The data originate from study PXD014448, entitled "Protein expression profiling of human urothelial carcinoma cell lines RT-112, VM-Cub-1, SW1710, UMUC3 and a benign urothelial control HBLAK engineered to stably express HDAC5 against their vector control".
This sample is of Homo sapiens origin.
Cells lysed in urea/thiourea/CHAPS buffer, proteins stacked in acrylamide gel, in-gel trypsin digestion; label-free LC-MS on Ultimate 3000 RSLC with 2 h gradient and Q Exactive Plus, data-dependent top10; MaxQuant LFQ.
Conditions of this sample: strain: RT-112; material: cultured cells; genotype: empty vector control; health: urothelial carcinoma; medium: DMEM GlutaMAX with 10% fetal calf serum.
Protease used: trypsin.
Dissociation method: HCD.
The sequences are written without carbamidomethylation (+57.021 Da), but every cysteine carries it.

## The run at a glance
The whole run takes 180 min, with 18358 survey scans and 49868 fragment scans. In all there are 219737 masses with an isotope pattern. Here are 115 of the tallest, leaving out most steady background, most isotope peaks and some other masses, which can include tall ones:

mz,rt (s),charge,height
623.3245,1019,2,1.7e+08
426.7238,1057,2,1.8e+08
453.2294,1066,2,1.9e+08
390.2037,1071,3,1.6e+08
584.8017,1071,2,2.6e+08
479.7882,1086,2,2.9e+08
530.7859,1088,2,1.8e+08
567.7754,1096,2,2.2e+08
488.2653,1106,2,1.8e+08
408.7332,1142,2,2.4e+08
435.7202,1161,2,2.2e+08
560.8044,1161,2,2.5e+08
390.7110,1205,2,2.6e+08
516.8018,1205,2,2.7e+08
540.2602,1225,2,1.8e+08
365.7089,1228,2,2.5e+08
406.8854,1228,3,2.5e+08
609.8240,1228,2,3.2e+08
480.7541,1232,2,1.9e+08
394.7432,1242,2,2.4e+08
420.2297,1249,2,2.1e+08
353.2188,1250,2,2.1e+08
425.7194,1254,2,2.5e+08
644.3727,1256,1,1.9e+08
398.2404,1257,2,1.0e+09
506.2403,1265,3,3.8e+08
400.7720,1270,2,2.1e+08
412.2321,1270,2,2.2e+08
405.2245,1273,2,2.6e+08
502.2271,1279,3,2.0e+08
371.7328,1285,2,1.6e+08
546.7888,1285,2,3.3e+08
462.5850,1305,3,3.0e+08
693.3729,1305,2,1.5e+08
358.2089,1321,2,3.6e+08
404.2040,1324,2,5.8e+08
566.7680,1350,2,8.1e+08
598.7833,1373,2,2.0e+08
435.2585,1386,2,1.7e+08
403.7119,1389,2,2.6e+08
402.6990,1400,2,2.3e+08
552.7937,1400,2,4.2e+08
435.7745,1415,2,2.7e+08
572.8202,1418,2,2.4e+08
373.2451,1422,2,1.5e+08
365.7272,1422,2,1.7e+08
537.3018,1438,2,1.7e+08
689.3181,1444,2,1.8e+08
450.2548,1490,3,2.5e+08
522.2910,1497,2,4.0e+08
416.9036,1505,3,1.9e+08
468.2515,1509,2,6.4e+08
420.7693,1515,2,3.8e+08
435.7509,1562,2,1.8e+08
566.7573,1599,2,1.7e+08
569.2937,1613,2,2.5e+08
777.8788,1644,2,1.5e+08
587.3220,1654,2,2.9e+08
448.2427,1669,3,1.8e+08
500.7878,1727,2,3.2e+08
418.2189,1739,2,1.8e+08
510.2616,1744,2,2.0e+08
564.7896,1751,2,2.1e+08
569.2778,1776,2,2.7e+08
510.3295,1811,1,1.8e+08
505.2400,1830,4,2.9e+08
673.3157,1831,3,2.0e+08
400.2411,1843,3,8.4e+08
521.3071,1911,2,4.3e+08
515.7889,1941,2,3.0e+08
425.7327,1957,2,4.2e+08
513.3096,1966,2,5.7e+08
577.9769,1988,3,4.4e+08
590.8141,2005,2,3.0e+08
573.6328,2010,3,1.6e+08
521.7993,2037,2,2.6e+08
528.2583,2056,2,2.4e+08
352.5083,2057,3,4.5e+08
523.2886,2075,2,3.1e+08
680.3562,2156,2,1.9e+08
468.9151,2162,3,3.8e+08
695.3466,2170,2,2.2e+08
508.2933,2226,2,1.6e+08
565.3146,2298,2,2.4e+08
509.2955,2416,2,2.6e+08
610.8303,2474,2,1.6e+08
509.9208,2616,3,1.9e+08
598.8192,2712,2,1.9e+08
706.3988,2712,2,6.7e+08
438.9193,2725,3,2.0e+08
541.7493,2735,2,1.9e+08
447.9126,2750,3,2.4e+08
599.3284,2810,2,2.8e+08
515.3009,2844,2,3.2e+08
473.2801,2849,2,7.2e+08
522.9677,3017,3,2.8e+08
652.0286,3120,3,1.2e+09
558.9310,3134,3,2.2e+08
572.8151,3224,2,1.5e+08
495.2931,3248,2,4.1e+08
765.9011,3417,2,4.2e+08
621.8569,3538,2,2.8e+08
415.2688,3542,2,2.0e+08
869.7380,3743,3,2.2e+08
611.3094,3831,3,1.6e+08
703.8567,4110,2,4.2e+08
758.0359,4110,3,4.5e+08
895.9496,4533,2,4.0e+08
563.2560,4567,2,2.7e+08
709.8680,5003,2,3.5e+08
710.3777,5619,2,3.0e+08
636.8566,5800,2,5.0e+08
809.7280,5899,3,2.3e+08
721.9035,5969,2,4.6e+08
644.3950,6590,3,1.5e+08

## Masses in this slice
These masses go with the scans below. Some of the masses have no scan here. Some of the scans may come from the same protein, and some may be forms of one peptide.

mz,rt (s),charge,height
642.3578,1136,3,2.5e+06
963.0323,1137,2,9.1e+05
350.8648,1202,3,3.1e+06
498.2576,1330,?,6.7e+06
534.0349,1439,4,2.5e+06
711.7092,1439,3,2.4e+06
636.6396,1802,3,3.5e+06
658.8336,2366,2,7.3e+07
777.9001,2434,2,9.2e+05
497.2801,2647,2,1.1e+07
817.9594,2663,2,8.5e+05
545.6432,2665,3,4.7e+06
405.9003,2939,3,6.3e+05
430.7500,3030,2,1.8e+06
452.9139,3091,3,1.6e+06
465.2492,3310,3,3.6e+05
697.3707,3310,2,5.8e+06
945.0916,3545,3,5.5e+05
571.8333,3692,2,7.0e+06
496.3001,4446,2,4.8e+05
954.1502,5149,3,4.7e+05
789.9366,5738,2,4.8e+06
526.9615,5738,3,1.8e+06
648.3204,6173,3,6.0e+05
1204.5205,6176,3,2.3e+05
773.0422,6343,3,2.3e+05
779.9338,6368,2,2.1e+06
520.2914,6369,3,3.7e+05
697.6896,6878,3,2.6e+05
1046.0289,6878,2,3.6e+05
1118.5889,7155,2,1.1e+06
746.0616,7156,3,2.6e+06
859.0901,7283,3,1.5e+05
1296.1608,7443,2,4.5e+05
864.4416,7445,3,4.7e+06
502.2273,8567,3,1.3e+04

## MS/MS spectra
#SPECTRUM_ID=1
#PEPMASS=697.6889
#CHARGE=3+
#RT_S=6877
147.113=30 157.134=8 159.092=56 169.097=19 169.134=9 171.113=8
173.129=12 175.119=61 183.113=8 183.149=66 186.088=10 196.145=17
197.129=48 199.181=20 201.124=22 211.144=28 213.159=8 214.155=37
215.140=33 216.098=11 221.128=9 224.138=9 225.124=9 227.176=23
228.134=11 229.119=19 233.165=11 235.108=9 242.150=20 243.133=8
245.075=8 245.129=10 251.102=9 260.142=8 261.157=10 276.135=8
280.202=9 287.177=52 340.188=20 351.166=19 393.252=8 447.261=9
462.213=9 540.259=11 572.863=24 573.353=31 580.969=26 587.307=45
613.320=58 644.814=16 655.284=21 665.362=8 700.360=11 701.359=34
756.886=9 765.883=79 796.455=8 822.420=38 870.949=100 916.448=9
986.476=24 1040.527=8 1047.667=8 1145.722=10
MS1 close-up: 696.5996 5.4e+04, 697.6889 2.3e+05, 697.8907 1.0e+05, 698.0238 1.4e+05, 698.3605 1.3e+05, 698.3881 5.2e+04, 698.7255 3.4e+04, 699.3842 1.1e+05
Fragment ions: [(159.092, "imm W"), (169.097, "int(AP)"), (171.113, "int(AV)"), (175.119, "y1"), (183.149, "int(PI-CO)"), (201.124, "int(LD-CO)"), (211.144, "int(PI)"), (215.140, "int(IE-CO)"), (225.124, "int(IE-H2O)"), (229.119, "int(LD)"), (243.133, "int(IE)"), (245.075, "int(ED)"), (287.177, "y4(2+)"), (340.188, "int(PIE)"), (351.166, "b4"), (573.353, "y4"), (587.307, "y9(2+)"), (613.320, "y15(3+)"), (644.814, "y10(2+)"), (701.359, "y11(2+)"), (765.883, "y12(2+)"), (822.420, "y13(2+)"), (870.949, "y14(2+)"), (986.476, "y7-NH3")]
Ranking:
  (pyro)-QAAPPIELDAVWEDIRER	fairly confident, 90%

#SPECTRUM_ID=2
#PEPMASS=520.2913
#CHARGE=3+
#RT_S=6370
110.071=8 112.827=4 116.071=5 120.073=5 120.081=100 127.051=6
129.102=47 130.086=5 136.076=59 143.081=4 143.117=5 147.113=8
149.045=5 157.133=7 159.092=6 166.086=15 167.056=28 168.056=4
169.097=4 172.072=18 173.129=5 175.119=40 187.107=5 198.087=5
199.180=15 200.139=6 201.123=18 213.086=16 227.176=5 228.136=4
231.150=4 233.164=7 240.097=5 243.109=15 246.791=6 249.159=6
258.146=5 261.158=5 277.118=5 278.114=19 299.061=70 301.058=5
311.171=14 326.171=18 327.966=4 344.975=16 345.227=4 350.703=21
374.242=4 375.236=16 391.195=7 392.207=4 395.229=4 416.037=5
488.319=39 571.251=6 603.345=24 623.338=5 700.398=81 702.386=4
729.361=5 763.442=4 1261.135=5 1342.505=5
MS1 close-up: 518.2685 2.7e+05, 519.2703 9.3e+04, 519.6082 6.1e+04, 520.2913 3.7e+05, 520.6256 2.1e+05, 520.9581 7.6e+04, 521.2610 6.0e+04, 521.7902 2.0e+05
Fragment ions: [(136.076, "imm Y"), (172.072, "b2"), (175.119, "y1"), (243.109, "b3"), (326.171, "int(LPD)"), (350.703, "y6(2+)"), (375.236, "y3"), (391.195, "int(IYN)"), (488.319, "y4"), (603.345, "y5"), (700.398, "y6"), (729.361, "b7-NH3")]
Ranking:
  GNAIYNLLPDIISR	confident, 99%

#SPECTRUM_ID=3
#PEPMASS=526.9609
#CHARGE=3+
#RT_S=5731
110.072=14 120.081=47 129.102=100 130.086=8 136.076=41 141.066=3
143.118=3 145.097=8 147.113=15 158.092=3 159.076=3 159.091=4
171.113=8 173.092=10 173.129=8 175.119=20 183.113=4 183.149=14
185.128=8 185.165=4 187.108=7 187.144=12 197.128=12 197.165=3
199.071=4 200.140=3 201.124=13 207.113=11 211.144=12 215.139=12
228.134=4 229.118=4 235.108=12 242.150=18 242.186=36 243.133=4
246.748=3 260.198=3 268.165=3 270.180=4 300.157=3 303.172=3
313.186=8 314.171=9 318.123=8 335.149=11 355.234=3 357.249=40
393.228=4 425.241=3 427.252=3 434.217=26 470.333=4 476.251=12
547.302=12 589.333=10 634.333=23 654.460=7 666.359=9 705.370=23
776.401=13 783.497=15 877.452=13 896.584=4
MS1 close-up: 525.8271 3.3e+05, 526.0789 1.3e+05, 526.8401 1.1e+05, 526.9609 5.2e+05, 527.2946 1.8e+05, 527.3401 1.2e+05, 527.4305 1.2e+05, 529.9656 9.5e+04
Fragment ions: [(136.076, "imm Y"), (158.092, "y1-NH3"), (175.119, "y1"), (207.113, "a2"), (235.108, "b2"), (313.186, "int(AIQ)"), (318.123, "y2-NH3"), (335.149, "y2"), (355.234, "int(IQL)"), (434.217, "y3"), (476.251, "b4"), (547.302, "y4"), (589.333, "b5"), (634.333, "y5"), (705.370, "y6"), (776.401, "y7"), (877.452, "y8")]
Ranking:
  YAIQLITAASLVCR	confident, 99%

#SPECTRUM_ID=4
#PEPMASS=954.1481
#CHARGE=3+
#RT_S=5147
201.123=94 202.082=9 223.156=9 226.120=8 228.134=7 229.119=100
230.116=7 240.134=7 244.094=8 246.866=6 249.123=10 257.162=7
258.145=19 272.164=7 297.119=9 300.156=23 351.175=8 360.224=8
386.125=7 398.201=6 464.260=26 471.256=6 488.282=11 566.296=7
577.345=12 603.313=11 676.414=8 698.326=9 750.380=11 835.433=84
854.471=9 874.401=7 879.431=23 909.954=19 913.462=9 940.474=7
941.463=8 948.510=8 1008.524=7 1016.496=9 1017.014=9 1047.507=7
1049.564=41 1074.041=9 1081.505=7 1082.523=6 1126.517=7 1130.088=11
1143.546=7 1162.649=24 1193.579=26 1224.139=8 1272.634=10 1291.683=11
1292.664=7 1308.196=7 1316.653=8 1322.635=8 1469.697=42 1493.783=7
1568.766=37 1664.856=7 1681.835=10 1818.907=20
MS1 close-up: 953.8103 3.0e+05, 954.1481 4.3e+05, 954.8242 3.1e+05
Fragment ions: [(201.123, "a2"), (202.082, "int(NS)"), (229.119, "b2"), (240.134, "int(EK-H2O)"), (244.094, "int(DQ)"), (258.145, "int(EK)"), (272.164, "a3"), (300.156, "b3"), (360.224, "y3"), (471.256, "y4-NH3"), (488.282, "y4"), (603.313, "y5"), (698.326, "b7-NH3"), (750.380, "y6"), (879.431, "y7"), (909.954, "y15(2+)"), (1017.014, "y17(2+)"), (1047.507, "b19-NH3(2+)"), (1130.088, "y19(2+)"), (1193.579, "y10"), (1224.139, "y21(2+)"), (1272.634, "y22-NH3(2+)"), (1292.664, "b12"), (1316.653, "y23(2+)"), (1322.635, "y11"), (1469.697, "y12"), (1568.766, "y13"), (1681.835, "y14"), (1818.907, "y15")]
Ranking:
  VEANSTLLN(deam)VHIVFEGEKEFDQNVK	fairly confident, 85%
  VEAN(deam)STLLNVHIVFEGEKEFDQNVK	doubtful, 5%
Positional isomers that this scan does not fully resolve.

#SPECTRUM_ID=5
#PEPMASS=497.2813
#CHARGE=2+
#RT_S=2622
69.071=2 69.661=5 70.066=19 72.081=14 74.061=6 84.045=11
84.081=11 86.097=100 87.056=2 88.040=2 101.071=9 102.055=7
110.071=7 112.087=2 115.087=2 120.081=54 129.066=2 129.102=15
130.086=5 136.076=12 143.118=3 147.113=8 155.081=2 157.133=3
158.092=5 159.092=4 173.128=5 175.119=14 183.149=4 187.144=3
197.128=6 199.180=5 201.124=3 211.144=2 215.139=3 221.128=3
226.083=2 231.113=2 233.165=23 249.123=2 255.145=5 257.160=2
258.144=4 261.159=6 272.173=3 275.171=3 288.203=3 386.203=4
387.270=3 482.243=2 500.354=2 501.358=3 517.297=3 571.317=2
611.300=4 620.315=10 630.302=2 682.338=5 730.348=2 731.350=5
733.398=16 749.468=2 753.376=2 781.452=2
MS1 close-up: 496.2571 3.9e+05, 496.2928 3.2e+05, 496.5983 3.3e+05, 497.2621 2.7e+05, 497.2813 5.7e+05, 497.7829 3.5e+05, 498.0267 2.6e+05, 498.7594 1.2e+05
Fragment ions: [(70.066, "imm P"), (84.045, "imm Q-NH3"), (86.097, "imm L/I"), (101.071, "imm Q"), (112.087, "imm R-NH3"), (120.081, "imm F"), (136.076, "imm Y"), (158.092, "y1-NH3"), (175.119, "y1"), (233.165, "a2"), (255.145, "y2-NH3"), (261.159, "b2"), (272.173, "y2"), (620.315, "y5"), (733.398, "y6")]
Ranking:
  FLLGYQPR	confident, 98%

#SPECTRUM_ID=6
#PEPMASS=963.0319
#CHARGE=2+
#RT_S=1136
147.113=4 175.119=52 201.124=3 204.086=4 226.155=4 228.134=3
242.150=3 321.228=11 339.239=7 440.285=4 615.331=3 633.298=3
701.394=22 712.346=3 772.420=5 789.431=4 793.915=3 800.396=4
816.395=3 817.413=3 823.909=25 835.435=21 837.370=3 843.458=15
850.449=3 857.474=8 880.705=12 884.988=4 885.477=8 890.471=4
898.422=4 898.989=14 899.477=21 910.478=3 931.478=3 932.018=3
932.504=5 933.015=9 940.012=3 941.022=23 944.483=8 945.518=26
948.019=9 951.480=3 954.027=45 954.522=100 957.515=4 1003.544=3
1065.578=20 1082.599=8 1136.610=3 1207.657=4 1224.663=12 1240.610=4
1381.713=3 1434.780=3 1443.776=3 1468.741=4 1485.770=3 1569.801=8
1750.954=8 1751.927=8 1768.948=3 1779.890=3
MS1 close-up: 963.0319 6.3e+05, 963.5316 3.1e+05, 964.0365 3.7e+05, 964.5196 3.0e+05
Fragment ions: [(175.119, "y1"), (201.124, "int(IS)"), (226.155, "b2"), (321.228, "b3-H2O"), (339.239, "b3"), (440.285, "b4"), (701.394, "b7"), (772.420, "b8"), (793.915, "y15(2+)"), (843.458, "b9"), (850.449, "y16(2+)"), (890.471, "y17-NH3(2+)"), (898.989, "y17(2+)"), (954.027, "prec-H2O(2+)"), (954.522, "prec-NH3(2+)"), (1065.578, "y9-NH3"), (1082.599, "y9"), (1136.610, "y10-NH3"), (1207.657, "b12-NH3"), (1224.663, "b12"), (1381.713, "y13-NH3"), (1434.780, "b14"), (1468.741, "y14-NH3"), (1485.770, "y14"), (1569.801, "y15-NH3"), (1750.954, "b17")]
Ranking:
  KPLTSSSAAPQRPISTQR	confident, 99%

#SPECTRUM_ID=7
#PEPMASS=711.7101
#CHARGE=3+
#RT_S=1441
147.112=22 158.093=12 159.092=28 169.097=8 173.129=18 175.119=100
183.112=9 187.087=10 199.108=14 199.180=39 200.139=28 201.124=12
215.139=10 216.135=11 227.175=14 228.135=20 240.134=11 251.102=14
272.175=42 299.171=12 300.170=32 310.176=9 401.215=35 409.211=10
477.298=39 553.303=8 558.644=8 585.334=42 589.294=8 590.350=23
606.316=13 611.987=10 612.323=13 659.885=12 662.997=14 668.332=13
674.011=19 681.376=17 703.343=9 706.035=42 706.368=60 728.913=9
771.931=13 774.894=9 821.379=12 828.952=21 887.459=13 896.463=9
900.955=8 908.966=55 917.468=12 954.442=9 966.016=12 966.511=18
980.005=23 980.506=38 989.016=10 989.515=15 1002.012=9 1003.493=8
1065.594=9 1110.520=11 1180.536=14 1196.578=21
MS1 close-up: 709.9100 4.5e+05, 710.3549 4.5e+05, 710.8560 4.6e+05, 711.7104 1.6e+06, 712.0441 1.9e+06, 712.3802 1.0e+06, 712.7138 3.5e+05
Fragment ions: [(158.093, "y1-NH3"), (159.092, "imm W"), (169.097, "int(PA)"), (175.119, "y1"), (272.175, "a2"), (300.170, "b2"), (477.298, "y8(2+)"), (558.644, "y14(3+)"), (585.334, "y5"), (590.350, "y10(2+)"), (611.987, "y15(3+)"), (612.323, "y15(3+) M+1"), (659.885, "y11-NH3(2+)"), (674.011, "y16(3+)"), (706.035, "prec-NH3(3+)"), (706.368, "prec-NH3(3+) M+1"), (771.931, "y13-NH3(2+)"), (774.894, "b12(2+)"), (828.952, "y14-NH3(2+)"), (908.966, "y15-NH3(2+)"), (954.442, "b7"), (980.005, "b16(2+)"), (980.506, "b16(2+) M+1"), (1002.012, "y16-NH3(2+)"), (1065.594, "y9-NH3"), (1180.536, "b9")]
Ranking:
  LWCNSHRPELVRPALER	fairly confident, 90%

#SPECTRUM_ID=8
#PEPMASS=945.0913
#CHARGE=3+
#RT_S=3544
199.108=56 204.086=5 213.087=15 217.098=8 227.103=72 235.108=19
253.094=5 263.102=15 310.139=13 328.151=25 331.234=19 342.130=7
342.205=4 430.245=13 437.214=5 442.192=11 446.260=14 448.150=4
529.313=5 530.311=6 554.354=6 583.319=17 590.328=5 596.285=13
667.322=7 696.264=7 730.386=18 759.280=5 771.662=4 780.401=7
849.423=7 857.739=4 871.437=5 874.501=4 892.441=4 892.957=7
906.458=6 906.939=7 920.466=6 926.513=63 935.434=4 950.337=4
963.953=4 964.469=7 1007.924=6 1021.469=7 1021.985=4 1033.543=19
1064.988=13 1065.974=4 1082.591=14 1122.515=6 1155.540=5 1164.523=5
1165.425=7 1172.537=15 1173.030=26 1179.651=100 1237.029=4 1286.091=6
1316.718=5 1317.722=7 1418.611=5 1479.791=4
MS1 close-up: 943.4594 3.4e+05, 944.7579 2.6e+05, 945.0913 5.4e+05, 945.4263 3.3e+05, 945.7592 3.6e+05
Fragment ions: [(199.108, "int(PE-CO)"), (213.087, "int(DP)"), (227.103, "int(PE)"), (235.108, "a2"), (253.094, "int(HD)"), (263.102, "b2"), (310.139, "int(PET-H2O)"), (328.151, "int(PET)"), (331.234, "y3"), (342.130, "int(DPE)"), (437.214, "int(HDAL)"), (442.192, "int(PETN)"), (446.260, "y4"), (448.150, "int(DACT)"), (583.319, "y5"), (590.328, "y11(2+)"), (596.285, "int(PVFHD)"), (667.322, "int(PVFHDA)"), (730.386, "y6"), (906.458, "y16(2+)"), (926.513, "y8"), (963.953, "y17(2+)"), (1021.469, "y18(2+)"), (1064.988, "y19(2+)"), (1082.591, "y10"), (1172.537, "y21(2+)"), (1173.030, "y21(2+) M+1"), (1179.651, "y11"), (1316.718, "y12"), (1317.722, "y12 M+1"), (1479.791, "y13")]
Ranking:
  FDPETNSDDACTYHPGVPVFHDALK with an M+1 precursor	leaning, 65%
  FDPETN(deam)SDDACTYHPGVPVFHDALK	doubtful, 20%
Either deamidation, or the instrument picked a heavier isotope.

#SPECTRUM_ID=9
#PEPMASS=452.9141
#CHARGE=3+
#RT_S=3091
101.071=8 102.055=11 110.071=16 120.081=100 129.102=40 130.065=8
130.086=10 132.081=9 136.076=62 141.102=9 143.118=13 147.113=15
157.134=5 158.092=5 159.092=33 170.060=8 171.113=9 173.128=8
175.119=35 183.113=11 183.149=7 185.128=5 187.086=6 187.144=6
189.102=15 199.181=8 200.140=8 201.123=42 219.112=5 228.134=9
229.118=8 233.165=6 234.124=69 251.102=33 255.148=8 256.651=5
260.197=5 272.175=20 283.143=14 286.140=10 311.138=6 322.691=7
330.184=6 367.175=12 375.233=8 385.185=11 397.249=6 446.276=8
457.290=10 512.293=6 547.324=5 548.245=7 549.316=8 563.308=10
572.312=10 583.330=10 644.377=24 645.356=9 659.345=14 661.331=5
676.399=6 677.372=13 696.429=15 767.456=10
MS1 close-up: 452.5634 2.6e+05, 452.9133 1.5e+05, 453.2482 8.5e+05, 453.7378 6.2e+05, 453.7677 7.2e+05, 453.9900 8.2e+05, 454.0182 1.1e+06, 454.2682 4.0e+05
Fragment ions: [(110.071, "imm H"), (158.092, "y1-NH3"), (175.119, "y1"), (256.651, "y4(2+)"), (375.233, "y3"), (512.293, "y4"), (583.330, "y5"), (659.345, "b8-H2O")]
Ranking:
  GGSPPAPLPAHLSR	tentative, 50%
  anything else	tentative, 50%

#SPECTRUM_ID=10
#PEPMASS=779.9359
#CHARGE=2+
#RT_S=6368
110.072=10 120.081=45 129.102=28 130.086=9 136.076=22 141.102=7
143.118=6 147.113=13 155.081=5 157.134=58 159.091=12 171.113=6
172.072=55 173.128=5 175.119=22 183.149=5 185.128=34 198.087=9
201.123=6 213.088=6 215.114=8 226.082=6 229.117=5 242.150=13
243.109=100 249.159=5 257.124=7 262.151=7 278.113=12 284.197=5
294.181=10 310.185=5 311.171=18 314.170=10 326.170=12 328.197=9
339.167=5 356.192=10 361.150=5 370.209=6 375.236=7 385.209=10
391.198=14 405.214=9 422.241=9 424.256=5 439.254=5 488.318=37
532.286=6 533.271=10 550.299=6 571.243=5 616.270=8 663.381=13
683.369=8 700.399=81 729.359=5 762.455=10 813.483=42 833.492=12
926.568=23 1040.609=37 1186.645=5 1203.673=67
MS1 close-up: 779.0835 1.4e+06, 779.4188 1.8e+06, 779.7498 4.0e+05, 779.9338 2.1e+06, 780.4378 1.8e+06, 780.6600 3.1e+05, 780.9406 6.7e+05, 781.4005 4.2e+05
Same neutral mass as scan 2, at another charge and at about the same time. Shared peaks include that scan's b2, b3, y1, y3, y4 and y6.
Fragment ions: [(136.076, "imm Y"), (157.134, "int(AI-CO)"), (172.072, "b2"), (173.128, "int(IS-CO)"), (175.119, "y1"), (185.128, "int(AI)"), (201.123, "int(IS)"), (213.088, "int(PD)"), (215.114, "a3"), (226.082, "b3-NH3"), (229.117, "int(DI)"), (243.109, "b3"), (262.151, "y2"), (278.113, "int(YN)"), (326.170, "int(LPD)"), (328.197, "a4"), (339.167, "b4-NH3"), (356.192, "b4"), (375.236, "y3"), (391.198, "int(IYN)"), (439.254, "int(LLPD)"), (488.318, "y4"), (616.270, "b6-NH3"), (683.369, "y6-NH3"), (700.399, "y6"), (729.359, "b7-NH3"), (813.483, "y7"), (926.568, "y8"), (1040.609, "y9"), (1186.645, "y10-NH3"), (1203.673, "y10")]
Ranking:
  GNAIYNLLPDIISR	confident, 99%

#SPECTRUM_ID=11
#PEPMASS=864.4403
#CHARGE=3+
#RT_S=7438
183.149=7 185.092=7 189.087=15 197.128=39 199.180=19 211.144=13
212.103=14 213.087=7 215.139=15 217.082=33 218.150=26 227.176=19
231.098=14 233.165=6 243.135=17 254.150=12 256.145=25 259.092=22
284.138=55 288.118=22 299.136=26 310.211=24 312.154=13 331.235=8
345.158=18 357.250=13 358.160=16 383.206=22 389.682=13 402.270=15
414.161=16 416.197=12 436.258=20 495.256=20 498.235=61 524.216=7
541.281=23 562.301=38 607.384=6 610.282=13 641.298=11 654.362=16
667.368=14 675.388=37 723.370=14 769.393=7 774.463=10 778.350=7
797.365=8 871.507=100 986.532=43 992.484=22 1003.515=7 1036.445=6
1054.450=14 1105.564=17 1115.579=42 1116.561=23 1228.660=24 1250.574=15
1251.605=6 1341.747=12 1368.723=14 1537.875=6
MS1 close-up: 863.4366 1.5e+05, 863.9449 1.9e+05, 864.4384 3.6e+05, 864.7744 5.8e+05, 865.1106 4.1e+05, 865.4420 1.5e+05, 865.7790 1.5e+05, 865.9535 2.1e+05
Fragment ions: [(218.150, "y2"), (231.098, "a2"), (259.092, "b2"), (299.136, "int(PNS)"), (310.211, "int(PVL)"), (312.154, "int(VDP)"), (331.235, "y3"), (345.158, "int(LCA)"), (358.160, "int(LED)"), (383.206, "int(PWV)"), (402.270, "y4"), (414.161, "int(DPNS)"), (416.197, "int(CALA)"), (436.258, "y8(2+)"), (495.256, "int(PNSPV)"), (498.235, "int(PWVD)"), (524.216, "b4-H2O"), (541.281, "int(PVLCA)"), (562.301, "y5"), (641.298, "b5"), (654.362, "int(PVLCAL)"), (667.368, "int(PVLLED)"), (675.388, "y6"), (774.463, "y7"), (871.507, "y8"), (986.532, "y9"), (1036.445, "b9-H2O"), (1054.450, "b9"), (1115.579, "y10"), (1228.660, "y11"), (1250.574, "b11"), (1341.747, "y12"), (1537.875, "y14")]
Ranking:
  EEPWVDPNSPVLLEDPVLCALAK	confident, 99%

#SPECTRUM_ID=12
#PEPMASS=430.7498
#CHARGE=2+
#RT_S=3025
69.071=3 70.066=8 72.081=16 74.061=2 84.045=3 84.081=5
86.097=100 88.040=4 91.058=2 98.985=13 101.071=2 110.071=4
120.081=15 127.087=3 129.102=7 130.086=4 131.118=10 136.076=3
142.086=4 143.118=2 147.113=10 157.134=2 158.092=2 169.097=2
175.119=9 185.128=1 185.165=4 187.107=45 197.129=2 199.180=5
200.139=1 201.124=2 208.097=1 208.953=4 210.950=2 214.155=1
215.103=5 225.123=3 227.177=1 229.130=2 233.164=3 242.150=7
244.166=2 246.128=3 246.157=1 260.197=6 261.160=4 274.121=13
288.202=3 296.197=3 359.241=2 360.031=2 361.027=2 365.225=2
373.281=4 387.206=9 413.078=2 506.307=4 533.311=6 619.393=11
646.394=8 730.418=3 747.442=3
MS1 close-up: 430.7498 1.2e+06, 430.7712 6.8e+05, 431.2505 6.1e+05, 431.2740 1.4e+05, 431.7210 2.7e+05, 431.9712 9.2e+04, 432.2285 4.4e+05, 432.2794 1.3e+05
Fragment ions: [(72.081, "imm V"), (84.081, "imm K-NH3"), (86.097, "imm L/I"), (88.040, "a1"), (129.102, "y1-H2O"), (130.086, "y1-NH3"), (147.113, "y1"), (187.107, "a2"), (199.180, "int(LI-CO)"), (215.103, "b2"), (227.177, "int(LI)"), (246.128, "int(IC-CO)"), (260.197, "y2"), (274.121, "int(IC)"), (373.281, "y3"), (387.206, "int(ICL)"), (533.311, "y4"), (646.394, "y5")]
Ranking:
  DVICLIK	confident, 98%

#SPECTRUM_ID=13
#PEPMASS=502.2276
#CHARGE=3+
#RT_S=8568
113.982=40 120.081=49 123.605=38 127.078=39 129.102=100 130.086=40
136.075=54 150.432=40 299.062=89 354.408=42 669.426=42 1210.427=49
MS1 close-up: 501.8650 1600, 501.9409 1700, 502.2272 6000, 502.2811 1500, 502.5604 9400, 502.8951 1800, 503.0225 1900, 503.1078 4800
Fragment ions: none
Ranking:
  KDCPWPCPKCR with an M+1 precursor	doubtful, 30%
  anything else	leaning, 70%

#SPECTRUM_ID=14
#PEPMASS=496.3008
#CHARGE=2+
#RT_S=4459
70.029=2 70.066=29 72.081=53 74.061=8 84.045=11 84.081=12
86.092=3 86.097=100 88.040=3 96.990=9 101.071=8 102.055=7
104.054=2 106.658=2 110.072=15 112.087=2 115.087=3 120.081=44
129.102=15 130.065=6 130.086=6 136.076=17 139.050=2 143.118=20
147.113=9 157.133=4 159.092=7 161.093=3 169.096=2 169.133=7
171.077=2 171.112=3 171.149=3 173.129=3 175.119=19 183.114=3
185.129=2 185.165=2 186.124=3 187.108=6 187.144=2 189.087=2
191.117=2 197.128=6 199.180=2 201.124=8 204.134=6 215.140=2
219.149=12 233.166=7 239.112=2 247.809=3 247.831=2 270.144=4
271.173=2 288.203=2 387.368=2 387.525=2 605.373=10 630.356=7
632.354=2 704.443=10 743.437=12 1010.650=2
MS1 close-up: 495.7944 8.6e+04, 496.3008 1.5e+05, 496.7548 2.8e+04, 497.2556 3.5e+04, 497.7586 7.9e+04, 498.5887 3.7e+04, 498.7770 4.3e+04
Fragment ions: [(72.081, "imm V"), (74.061, "a1"), (86.097, "imm L/I"), (112.087, "imm R-NH3"), (120.081, "imm F"), (143.118, "int(GL-CO)"), (161.093, "a2"), (169.096, "int(SV-H2O)"), (171.077, "b2-H2O"), (171.112, "int(GL)"), (175.119, "y1"), (187.108, "int(SV)"), (189.087, "b2"), (270.144, "b3-H2O"), (271.173, "y2-NH3"), (288.203, "y2"), (605.373, "y5"), (704.443, "y6")]
Ranking:
  TSVVGLFLR	confident, 98%

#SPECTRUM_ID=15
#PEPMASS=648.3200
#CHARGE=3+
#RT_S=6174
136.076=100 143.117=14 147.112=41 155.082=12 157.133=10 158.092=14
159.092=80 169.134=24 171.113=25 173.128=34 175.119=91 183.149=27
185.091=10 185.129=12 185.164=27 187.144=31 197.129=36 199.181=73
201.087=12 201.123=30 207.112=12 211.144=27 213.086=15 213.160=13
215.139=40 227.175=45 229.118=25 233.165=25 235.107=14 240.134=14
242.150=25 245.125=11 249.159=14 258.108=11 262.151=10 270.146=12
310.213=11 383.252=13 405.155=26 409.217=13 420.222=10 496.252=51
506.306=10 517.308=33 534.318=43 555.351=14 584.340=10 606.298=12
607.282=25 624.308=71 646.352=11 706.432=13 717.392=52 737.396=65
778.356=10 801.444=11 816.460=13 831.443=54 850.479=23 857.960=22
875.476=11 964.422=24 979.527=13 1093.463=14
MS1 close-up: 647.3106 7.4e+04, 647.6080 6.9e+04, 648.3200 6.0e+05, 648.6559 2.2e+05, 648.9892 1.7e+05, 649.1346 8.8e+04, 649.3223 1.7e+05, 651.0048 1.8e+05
Fragment ions: [(136.076, "imm Y"), (158.092, "y1-NH3"), (159.092, "imm W"), (175.119, "y1"), (245.125, "y2-NH3"), (262.151, "y2"), (409.217, "y3"), (420.222, "b3"), (496.252, "y4"), (606.298, "y5-H2O"), (607.282, "y5-NH3"), (624.308, "y5"), (737.396, "y6"), (778.356, "b6"), (850.479, "y7"), (964.422, "b7"), (979.527, "y8"), (1093.463, "b8")]
Ranking:
  KYQDWGWEILQSFSR	confident, 99%

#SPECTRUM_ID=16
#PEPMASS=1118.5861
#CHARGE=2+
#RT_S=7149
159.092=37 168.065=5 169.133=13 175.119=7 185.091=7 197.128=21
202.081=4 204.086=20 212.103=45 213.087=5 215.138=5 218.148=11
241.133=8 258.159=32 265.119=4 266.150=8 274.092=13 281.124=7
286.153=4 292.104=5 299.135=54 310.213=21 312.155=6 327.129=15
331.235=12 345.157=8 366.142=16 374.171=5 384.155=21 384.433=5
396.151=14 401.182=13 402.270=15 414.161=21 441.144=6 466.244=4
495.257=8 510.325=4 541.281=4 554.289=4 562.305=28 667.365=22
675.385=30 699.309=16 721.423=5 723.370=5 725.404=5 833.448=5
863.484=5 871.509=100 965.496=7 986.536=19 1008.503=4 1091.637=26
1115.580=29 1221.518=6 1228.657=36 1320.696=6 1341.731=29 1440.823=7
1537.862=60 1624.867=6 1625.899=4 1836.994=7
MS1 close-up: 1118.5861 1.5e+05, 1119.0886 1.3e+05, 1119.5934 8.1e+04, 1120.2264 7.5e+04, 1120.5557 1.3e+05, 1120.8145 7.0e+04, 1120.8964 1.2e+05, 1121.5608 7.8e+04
Compared with scan 11, this peptide measures about 355.14 Da lighter. The peaks in common include scan 11's y5, y6, y8, y9, y10, y11, y12 and y14. Shifted by that mass: scan 11's b5 to 286.153 (b2 here), b9 to 699.309 (b6 here).
Fragment ions: [(159.092, "imm W"), (169.133, "int(PV-CO)"), (185.091, "int(SP)"), (197.128, "int(PV)"), (202.081, "int(NS)"), (212.103, "int(PN)"), (213.087, "int(DP)"), (218.148, "y2"), (258.159, "a2"), (281.124, "int(PNS-H2O)"), (286.153, "b2"), (299.135, "int(PNS)"), (310.213, "int(PVL)"), (312.155, "int(VDP)"), (327.129, "int(DPN)"), (331.235, "y3"), (345.157, "int(LCA)"), (401.182, "b3"), (402.270, "y4"), (414.161, "int(DPNS)"), (495.257, "int(PNSPV)"), (541.281, "int(PVLCA)"), (562.305, "y5"), (667.365, "int(PVLLED)"), (675.385, "y6"), (699.309, "b6"), (871.509, "y8"), (986.536, "y9"), (1008.503, "b9"), (1115.580, "y10"), (1228.657, "y11"), (1341.731, "y12"), (1440.823, "y13"), (1537.862, "y14")]
Ranking:
  WVDPNSPVLLEDPVLCALAK	confident, 99%

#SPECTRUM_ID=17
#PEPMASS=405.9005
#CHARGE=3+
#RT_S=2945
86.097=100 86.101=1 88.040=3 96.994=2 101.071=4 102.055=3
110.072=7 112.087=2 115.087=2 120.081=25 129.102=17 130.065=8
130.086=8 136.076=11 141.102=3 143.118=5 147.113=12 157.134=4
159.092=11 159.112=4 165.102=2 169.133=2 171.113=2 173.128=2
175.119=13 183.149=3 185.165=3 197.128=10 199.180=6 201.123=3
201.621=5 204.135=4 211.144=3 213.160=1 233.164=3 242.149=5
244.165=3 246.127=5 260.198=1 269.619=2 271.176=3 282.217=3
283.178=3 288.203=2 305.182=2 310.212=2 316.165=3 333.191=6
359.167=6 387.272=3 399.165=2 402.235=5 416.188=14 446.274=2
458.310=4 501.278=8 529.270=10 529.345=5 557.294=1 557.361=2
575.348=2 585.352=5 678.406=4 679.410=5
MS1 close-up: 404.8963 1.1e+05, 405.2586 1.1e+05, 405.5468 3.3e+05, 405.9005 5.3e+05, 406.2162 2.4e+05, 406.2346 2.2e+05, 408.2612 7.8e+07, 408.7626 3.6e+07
Fragment ions: [(86.097, "imm L/I"), (88.040, "imm D"), (101.071, "imm Q"), (112.087, "imm R-NH3"), (129.102, "y1-H2O"), (130.086, "y1-NH3"), (143.118, "int(GL-CO)"), (147.113, "y1"), (159.092, "imm W"), (171.113, "int(GL)"), (242.149, "int(LQ)"), (316.165, "y2-NH3"), (333.191, "y2"), (359.167, "b3"), (399.165, "b4-NH3"), (416.188, "b4"), (446.274, "y3"), (501.278, "a5"), (529.270, "b5")]
Ranking:
  RSDGLLQLWK	confident, 99%

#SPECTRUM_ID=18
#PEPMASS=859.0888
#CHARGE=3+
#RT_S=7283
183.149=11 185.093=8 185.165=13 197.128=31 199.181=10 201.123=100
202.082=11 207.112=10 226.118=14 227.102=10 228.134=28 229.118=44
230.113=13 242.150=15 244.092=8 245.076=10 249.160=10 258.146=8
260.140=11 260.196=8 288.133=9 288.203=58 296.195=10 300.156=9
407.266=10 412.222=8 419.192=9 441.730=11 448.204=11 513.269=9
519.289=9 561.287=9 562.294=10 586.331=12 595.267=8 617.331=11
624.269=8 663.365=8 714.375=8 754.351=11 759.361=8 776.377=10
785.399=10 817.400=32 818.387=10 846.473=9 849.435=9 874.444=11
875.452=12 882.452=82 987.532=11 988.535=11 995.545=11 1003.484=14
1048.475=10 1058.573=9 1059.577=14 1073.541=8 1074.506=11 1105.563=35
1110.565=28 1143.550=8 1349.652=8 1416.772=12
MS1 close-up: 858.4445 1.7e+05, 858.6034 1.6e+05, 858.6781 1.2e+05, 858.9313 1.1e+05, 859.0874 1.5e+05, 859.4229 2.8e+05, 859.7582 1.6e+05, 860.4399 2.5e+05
Fragment ions: [(260.140, "a2"), (260.196, "y2"), (288.133, "b2"), (407.266, "y3"), (419.192, "int(PSFS)"), (441.730, "y7(2+)"), (776.377, "y14-NH3(2+)"), (785.399, "y6"), (882.452, "y7"), (995.545, "y8"), (1110.565, "y9")]
Ranking:
  WTPSFSSITSANSVDLPACFFLK	fairly confident, 90%

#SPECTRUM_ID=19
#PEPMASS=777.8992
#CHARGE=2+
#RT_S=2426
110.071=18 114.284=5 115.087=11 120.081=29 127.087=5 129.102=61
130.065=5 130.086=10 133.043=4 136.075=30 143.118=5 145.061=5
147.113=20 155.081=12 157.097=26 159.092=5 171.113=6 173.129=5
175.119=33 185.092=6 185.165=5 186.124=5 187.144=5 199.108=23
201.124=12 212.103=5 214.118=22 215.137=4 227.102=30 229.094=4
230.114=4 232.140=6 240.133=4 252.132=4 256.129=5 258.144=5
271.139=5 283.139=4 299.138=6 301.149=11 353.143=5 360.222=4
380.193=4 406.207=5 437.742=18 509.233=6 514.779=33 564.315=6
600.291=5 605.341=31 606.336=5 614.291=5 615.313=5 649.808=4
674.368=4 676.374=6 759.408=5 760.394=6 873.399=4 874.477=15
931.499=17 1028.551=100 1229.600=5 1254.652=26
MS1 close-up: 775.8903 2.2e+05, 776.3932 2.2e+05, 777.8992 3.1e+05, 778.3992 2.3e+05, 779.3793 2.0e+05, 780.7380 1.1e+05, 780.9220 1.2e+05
Fragment ions: [(127.087, "int(PG-CO)"), (129.102, "a2"), (136.075, "imm Y"), (143.118, "int(LG-CO)"), (145.061, "int(GS)"), (155.081, "int(PG)"), (157.097, "b2"), (171.113, "int(LG)"), (175.119, "y1"), (185.092, "int(SP)"), (186.124, "a3"), (199.108, "int(PT)"), (214.118, "b3"), (227.102, "int(PE)"), (232.140, "y2"), (252.132, "int(PGP)"), (256.129, "int(GPT)"), (283.139, "b4-H2O"), (301.149, "b4"), (380.193, "b5-H2O"), (437.742, "y8(2+)"), (509.233, "b6-H2O"), (514.779, "y10(2+)"), (605.341, "y5"), (676.374, "y6"), (759.408, "y7-H2O"), (760.394, "y7-NH3"), (874.477, "y8"), (931.499, "y9"), (1028.551, "y10"), (1254.652, "y12")]
Ranking:
  GVGSPEPGPTAPYLGR	confident, 99%

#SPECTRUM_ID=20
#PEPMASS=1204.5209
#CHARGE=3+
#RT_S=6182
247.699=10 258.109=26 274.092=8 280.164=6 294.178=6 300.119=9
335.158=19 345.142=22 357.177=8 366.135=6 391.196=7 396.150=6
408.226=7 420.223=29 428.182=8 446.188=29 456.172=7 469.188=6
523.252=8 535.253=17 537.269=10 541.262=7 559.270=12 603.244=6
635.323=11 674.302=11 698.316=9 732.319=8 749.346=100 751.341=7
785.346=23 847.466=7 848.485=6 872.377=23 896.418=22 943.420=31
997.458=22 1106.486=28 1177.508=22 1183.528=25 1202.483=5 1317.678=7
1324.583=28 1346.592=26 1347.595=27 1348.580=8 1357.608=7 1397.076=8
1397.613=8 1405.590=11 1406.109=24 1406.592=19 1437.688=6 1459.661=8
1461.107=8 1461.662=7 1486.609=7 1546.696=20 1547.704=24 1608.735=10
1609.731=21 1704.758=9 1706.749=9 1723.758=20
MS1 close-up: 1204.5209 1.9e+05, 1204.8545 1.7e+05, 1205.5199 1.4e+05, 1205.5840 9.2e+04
Fragment ions: [(300.119, "b3-H2O"), (345.142, "int(SEQ)"), (357.177, "int(QLD)"), (420.223, "y3"), (428.182, "b4-H2O"), (446.188, "b4"), (535.253, "y4"), (541.262, "b5-H2O"), (559.270, "b5"), (674.302, "b6"), (698.316, "y5"), (785.346, "y6"), (872.377, "y7"), (943.420, "y8"), (1106.486, "y9"), (1177.508, "y10"), (1324.583, "y11"), (1348.580, "y23-NH3(2+)"), (1397.076, "y24-NH3(2+)"), (1405.590, "y24(2+)"), (1437.688, "y12"), (1461.107, "y25-NH3(2+)"), (1608.735, "y14"), (1706.749, "y15-NH3"), (1723.758, "y15")]
Ranking:
  TSEQLDQPISACCFNHN(deam)GNIFAYASSYDWSK	fairly confident, 90%
  TSEQLDQPISACCFNHNGN(deam)IFAYASSYDWSK	doubtful, 5%
Positional isomers that this scan does not fully resolve.

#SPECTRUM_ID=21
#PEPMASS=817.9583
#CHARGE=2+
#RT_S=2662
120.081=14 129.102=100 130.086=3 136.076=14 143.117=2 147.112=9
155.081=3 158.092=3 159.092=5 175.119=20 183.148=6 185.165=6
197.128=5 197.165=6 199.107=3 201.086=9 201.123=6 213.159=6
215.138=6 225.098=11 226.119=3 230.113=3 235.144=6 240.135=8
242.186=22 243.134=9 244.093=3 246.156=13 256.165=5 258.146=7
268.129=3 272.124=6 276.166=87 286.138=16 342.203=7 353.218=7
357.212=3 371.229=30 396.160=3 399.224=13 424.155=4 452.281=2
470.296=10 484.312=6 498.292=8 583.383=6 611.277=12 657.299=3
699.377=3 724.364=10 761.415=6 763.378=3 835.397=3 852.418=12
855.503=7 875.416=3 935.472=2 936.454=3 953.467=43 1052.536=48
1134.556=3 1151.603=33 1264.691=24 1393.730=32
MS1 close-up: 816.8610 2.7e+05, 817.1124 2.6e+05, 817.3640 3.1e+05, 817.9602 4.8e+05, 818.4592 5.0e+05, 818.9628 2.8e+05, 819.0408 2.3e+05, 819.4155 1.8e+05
Fragment ions: [(136.076, "imm Y"), (158.092, "y1-NH3"), (175.119, "y1"), (185.165, "int(LV-CO)"), (201.123, "int(VT)"), (213.159, "int(LV)"), (215.138, "int(EL-CO)"), (230.113, "int(TQ)"), (240.135, "int(KE-H2O)"), (242.186, "b2"), (243.134, "int(EL)"), (258.146, "int(KE)"), (276.166, "y2"), (342.203, "int(ELV)"), (353.218, "b3-H2O"), (371.229, "b3"), (470.296, "int(KELV)"), (484.312, "b4"), (583.383, "b5"), (611.277, "y5"), (724.364, "y6"), (761.415, "y13(2+)"), (835.397, "y7-NH3"), (852.418, "y7"), (953.467, "y8"), (1052.536, "y9"), (1151.603, "y10"), (1264.691, "y11"), (1393.730, "y12")]
Ranking:
  IKELVVTQLGYDTR	confident, 99%

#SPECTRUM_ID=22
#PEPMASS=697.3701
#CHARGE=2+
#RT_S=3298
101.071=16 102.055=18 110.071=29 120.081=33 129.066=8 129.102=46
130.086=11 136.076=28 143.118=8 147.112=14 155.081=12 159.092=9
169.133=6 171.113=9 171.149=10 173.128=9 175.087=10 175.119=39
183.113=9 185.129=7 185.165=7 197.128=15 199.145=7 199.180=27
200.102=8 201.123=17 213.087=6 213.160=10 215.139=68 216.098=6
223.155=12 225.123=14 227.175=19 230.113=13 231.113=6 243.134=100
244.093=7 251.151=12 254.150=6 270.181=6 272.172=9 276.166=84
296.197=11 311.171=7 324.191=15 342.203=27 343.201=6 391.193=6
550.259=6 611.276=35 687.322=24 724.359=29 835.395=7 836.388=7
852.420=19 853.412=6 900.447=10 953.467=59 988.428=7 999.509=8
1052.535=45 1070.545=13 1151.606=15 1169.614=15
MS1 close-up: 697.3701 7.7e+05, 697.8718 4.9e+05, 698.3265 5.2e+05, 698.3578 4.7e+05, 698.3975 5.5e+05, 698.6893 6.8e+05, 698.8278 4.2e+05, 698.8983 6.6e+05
Relative to scan 21, the neutral mass is about 241.18 Da lighter. The peaks in common include scan 21's y1, y2, y5, y6, y7, y8, y9 and y10. Shifted by that mass: scan 21's b4 to 243.134 (b2 here), b5 to 342.203 (b3 here).
Fragment ions: [(101.071, "imm Q"), (102.055, "a1"), (136.076, "imm Y"), (143.118, "int(LG-CO)"), (171.113, "int(LG)"), (171.149, "int(VV-CO)"), (173.128, "int(VT-CO)"), (175.119, "y1"), (183.113, "int(VT-H2O)"), (185.165, "int(LV-CO)"), (199.145, "int(VV)"), (201.123, "int(VT)"), (213.160, "int(LV)"), (215.139, "a2"), (225.123, "b2-H2O"), (230.113, "int(TQ)"), (243.134, "b2"), (276.166, "y2"), (324.191, "b3-H2O"), (342.203, "b3"), (391.193, "y3"), (611.276, "y5"), (724.359, "y6"), (835.395, "y7-NH3"), (852.420, "y7"), (953.467, "y8"), (1052.535, "y9"), (1151.606, "y10")]
Ranking:
  ELVVTQLGYDTR	confident, 99%

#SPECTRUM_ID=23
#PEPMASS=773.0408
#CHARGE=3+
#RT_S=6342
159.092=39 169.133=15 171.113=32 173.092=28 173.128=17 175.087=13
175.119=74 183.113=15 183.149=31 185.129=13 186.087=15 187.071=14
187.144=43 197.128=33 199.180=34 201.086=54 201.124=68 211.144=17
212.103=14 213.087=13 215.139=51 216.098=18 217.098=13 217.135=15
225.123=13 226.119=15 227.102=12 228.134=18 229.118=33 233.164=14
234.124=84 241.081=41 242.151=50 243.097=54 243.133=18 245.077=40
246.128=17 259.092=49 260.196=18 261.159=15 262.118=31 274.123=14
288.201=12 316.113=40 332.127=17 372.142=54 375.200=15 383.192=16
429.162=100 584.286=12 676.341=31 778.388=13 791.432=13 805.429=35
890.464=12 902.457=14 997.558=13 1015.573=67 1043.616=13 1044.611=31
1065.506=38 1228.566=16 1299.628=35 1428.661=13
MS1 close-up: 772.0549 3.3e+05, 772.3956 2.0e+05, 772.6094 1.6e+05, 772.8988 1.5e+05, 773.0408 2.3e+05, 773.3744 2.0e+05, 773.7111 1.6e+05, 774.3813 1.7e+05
Fragment ions: [(175.119, "y1"), (234.124, "a2"), (262.118, "b2"), (375.200, "b3"), (902.457, "y7"), (1065.506, "y8"), (1228.566, "y9"), (1299.628, "y10"), (1428.661, "y11")]
Ranking:
  NFIQLCLEAYYDNTIFHR	fairly confident, 90%

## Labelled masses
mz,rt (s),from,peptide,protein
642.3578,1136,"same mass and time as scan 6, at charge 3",KPLTSSSAAPQRPISTQR,MAPRE1
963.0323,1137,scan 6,KPLTSSSAAPQRPISTQR,MAPRE1
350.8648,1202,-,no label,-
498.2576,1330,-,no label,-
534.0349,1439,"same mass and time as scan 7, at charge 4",LWCNSHRPELVRPALER,AKR1C1
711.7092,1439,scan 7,LWCNSHRPELVRPALER,AKR1C1
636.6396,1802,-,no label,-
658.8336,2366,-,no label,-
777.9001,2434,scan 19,GVGSPEPGPTAPYLGR,ZDHHC5
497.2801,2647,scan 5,FLLGYQPR,SUPT6H
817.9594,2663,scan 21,IKELVVTQLGYDTR,PFKP
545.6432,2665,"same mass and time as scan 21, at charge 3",IKELVVTQLGYDTR,PFKP
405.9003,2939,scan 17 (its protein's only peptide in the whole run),RSDGLLQLWK,PHLDA1 (rests on one peptide)
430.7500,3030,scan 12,DVICLIK,NUP160
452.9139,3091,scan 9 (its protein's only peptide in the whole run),GGSPPAPLPAHLSR (only a guess),"ADAM19, if the peptide is right (rests on one peptide)"
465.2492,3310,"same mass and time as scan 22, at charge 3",ELVVTQLGYDTR,PFKP
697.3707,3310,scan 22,ELVVTQLGYDTR,PFKP
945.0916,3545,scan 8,FDPETNSDDACTYHPGVPVFHDALK with an M+1 precursor (uncertain),CHORDC1
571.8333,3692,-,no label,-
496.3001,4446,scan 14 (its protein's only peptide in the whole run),TSVVGLFLR,ANAPC5 (rests on one peptide)
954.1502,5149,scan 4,VEANSTLLN(deam)VHIVFEGEKEFDQNVK (site uncertain),CHORDC1
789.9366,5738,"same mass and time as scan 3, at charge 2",YAIQLITAASLVCR,RUVBL2
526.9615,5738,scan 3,YAIQLITAASLVCR,RUVBL2
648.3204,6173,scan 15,KYQDWGWEILQSFSR,MAN1B1
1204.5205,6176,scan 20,TSEQLDQPISACCFNHN(deam)GNIFAYASSYDWSK (site uncertain),RAE1
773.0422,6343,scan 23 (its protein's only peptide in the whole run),NFIQLCLEAYYDNTIFHR,CWC27 (rests on one peptide)
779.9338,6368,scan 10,GNAIYNLLPDIISR,NCAPD2
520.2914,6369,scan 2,GNAIYNLLPDIISR,NCAPD2
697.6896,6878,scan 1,(pyro)-QAAPPIELDAVWEDIRER,PRPF40A
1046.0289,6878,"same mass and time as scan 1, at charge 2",(pyro)-QAAPPIELDAVWEDIRER,PRPF40A
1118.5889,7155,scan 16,WVDPNSPVLLEDPVLCALAK,AKR1C1 (or a close relative)
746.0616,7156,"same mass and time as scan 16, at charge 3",WVDPNSPVLLEDPVLCALAK,AKR1C1 (or a close relative)
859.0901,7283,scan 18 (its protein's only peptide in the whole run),WTPSFSSITSANSVDLPACFFLK,MED1 (rests on one peptide)
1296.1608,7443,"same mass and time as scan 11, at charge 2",EEPWVDPNSPVLLEDPVLCALAK,AKR1C1 (or a close relative)
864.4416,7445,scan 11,EEPWVDPNSPVLLEDPVLCALAK,AKR1C1 (or a close relative)
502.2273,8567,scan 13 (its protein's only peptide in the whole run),KDCPWPCPKCR with an M+1 precursor (only a guess),"NFXL1, if the peptide is right (rests on one peptide)"

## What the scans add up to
- Scans 4 and 8: 2 peptides of Cysteine and histidine-rich domain-containing protein 1 (CHORDC1, Q9UHD1). These scans cover residues 14-38 and 257-281 of its 332 residues.
- Scans 7, 11 and 16: 3 peptides of Aldo-keto reductase family 1 member C1 (AKR1C1, Q04828). These scans cover residues 85-101 and 224-246 of its 323 residues. 2 of the peptides could also come from a close relative.
- Scans 21 and 22: 2 peptides of ATP-dependent 6-phosphofructokinase, platelet type (PFKP, Q01813). These scans cover residues 288-301 of its 784 residues.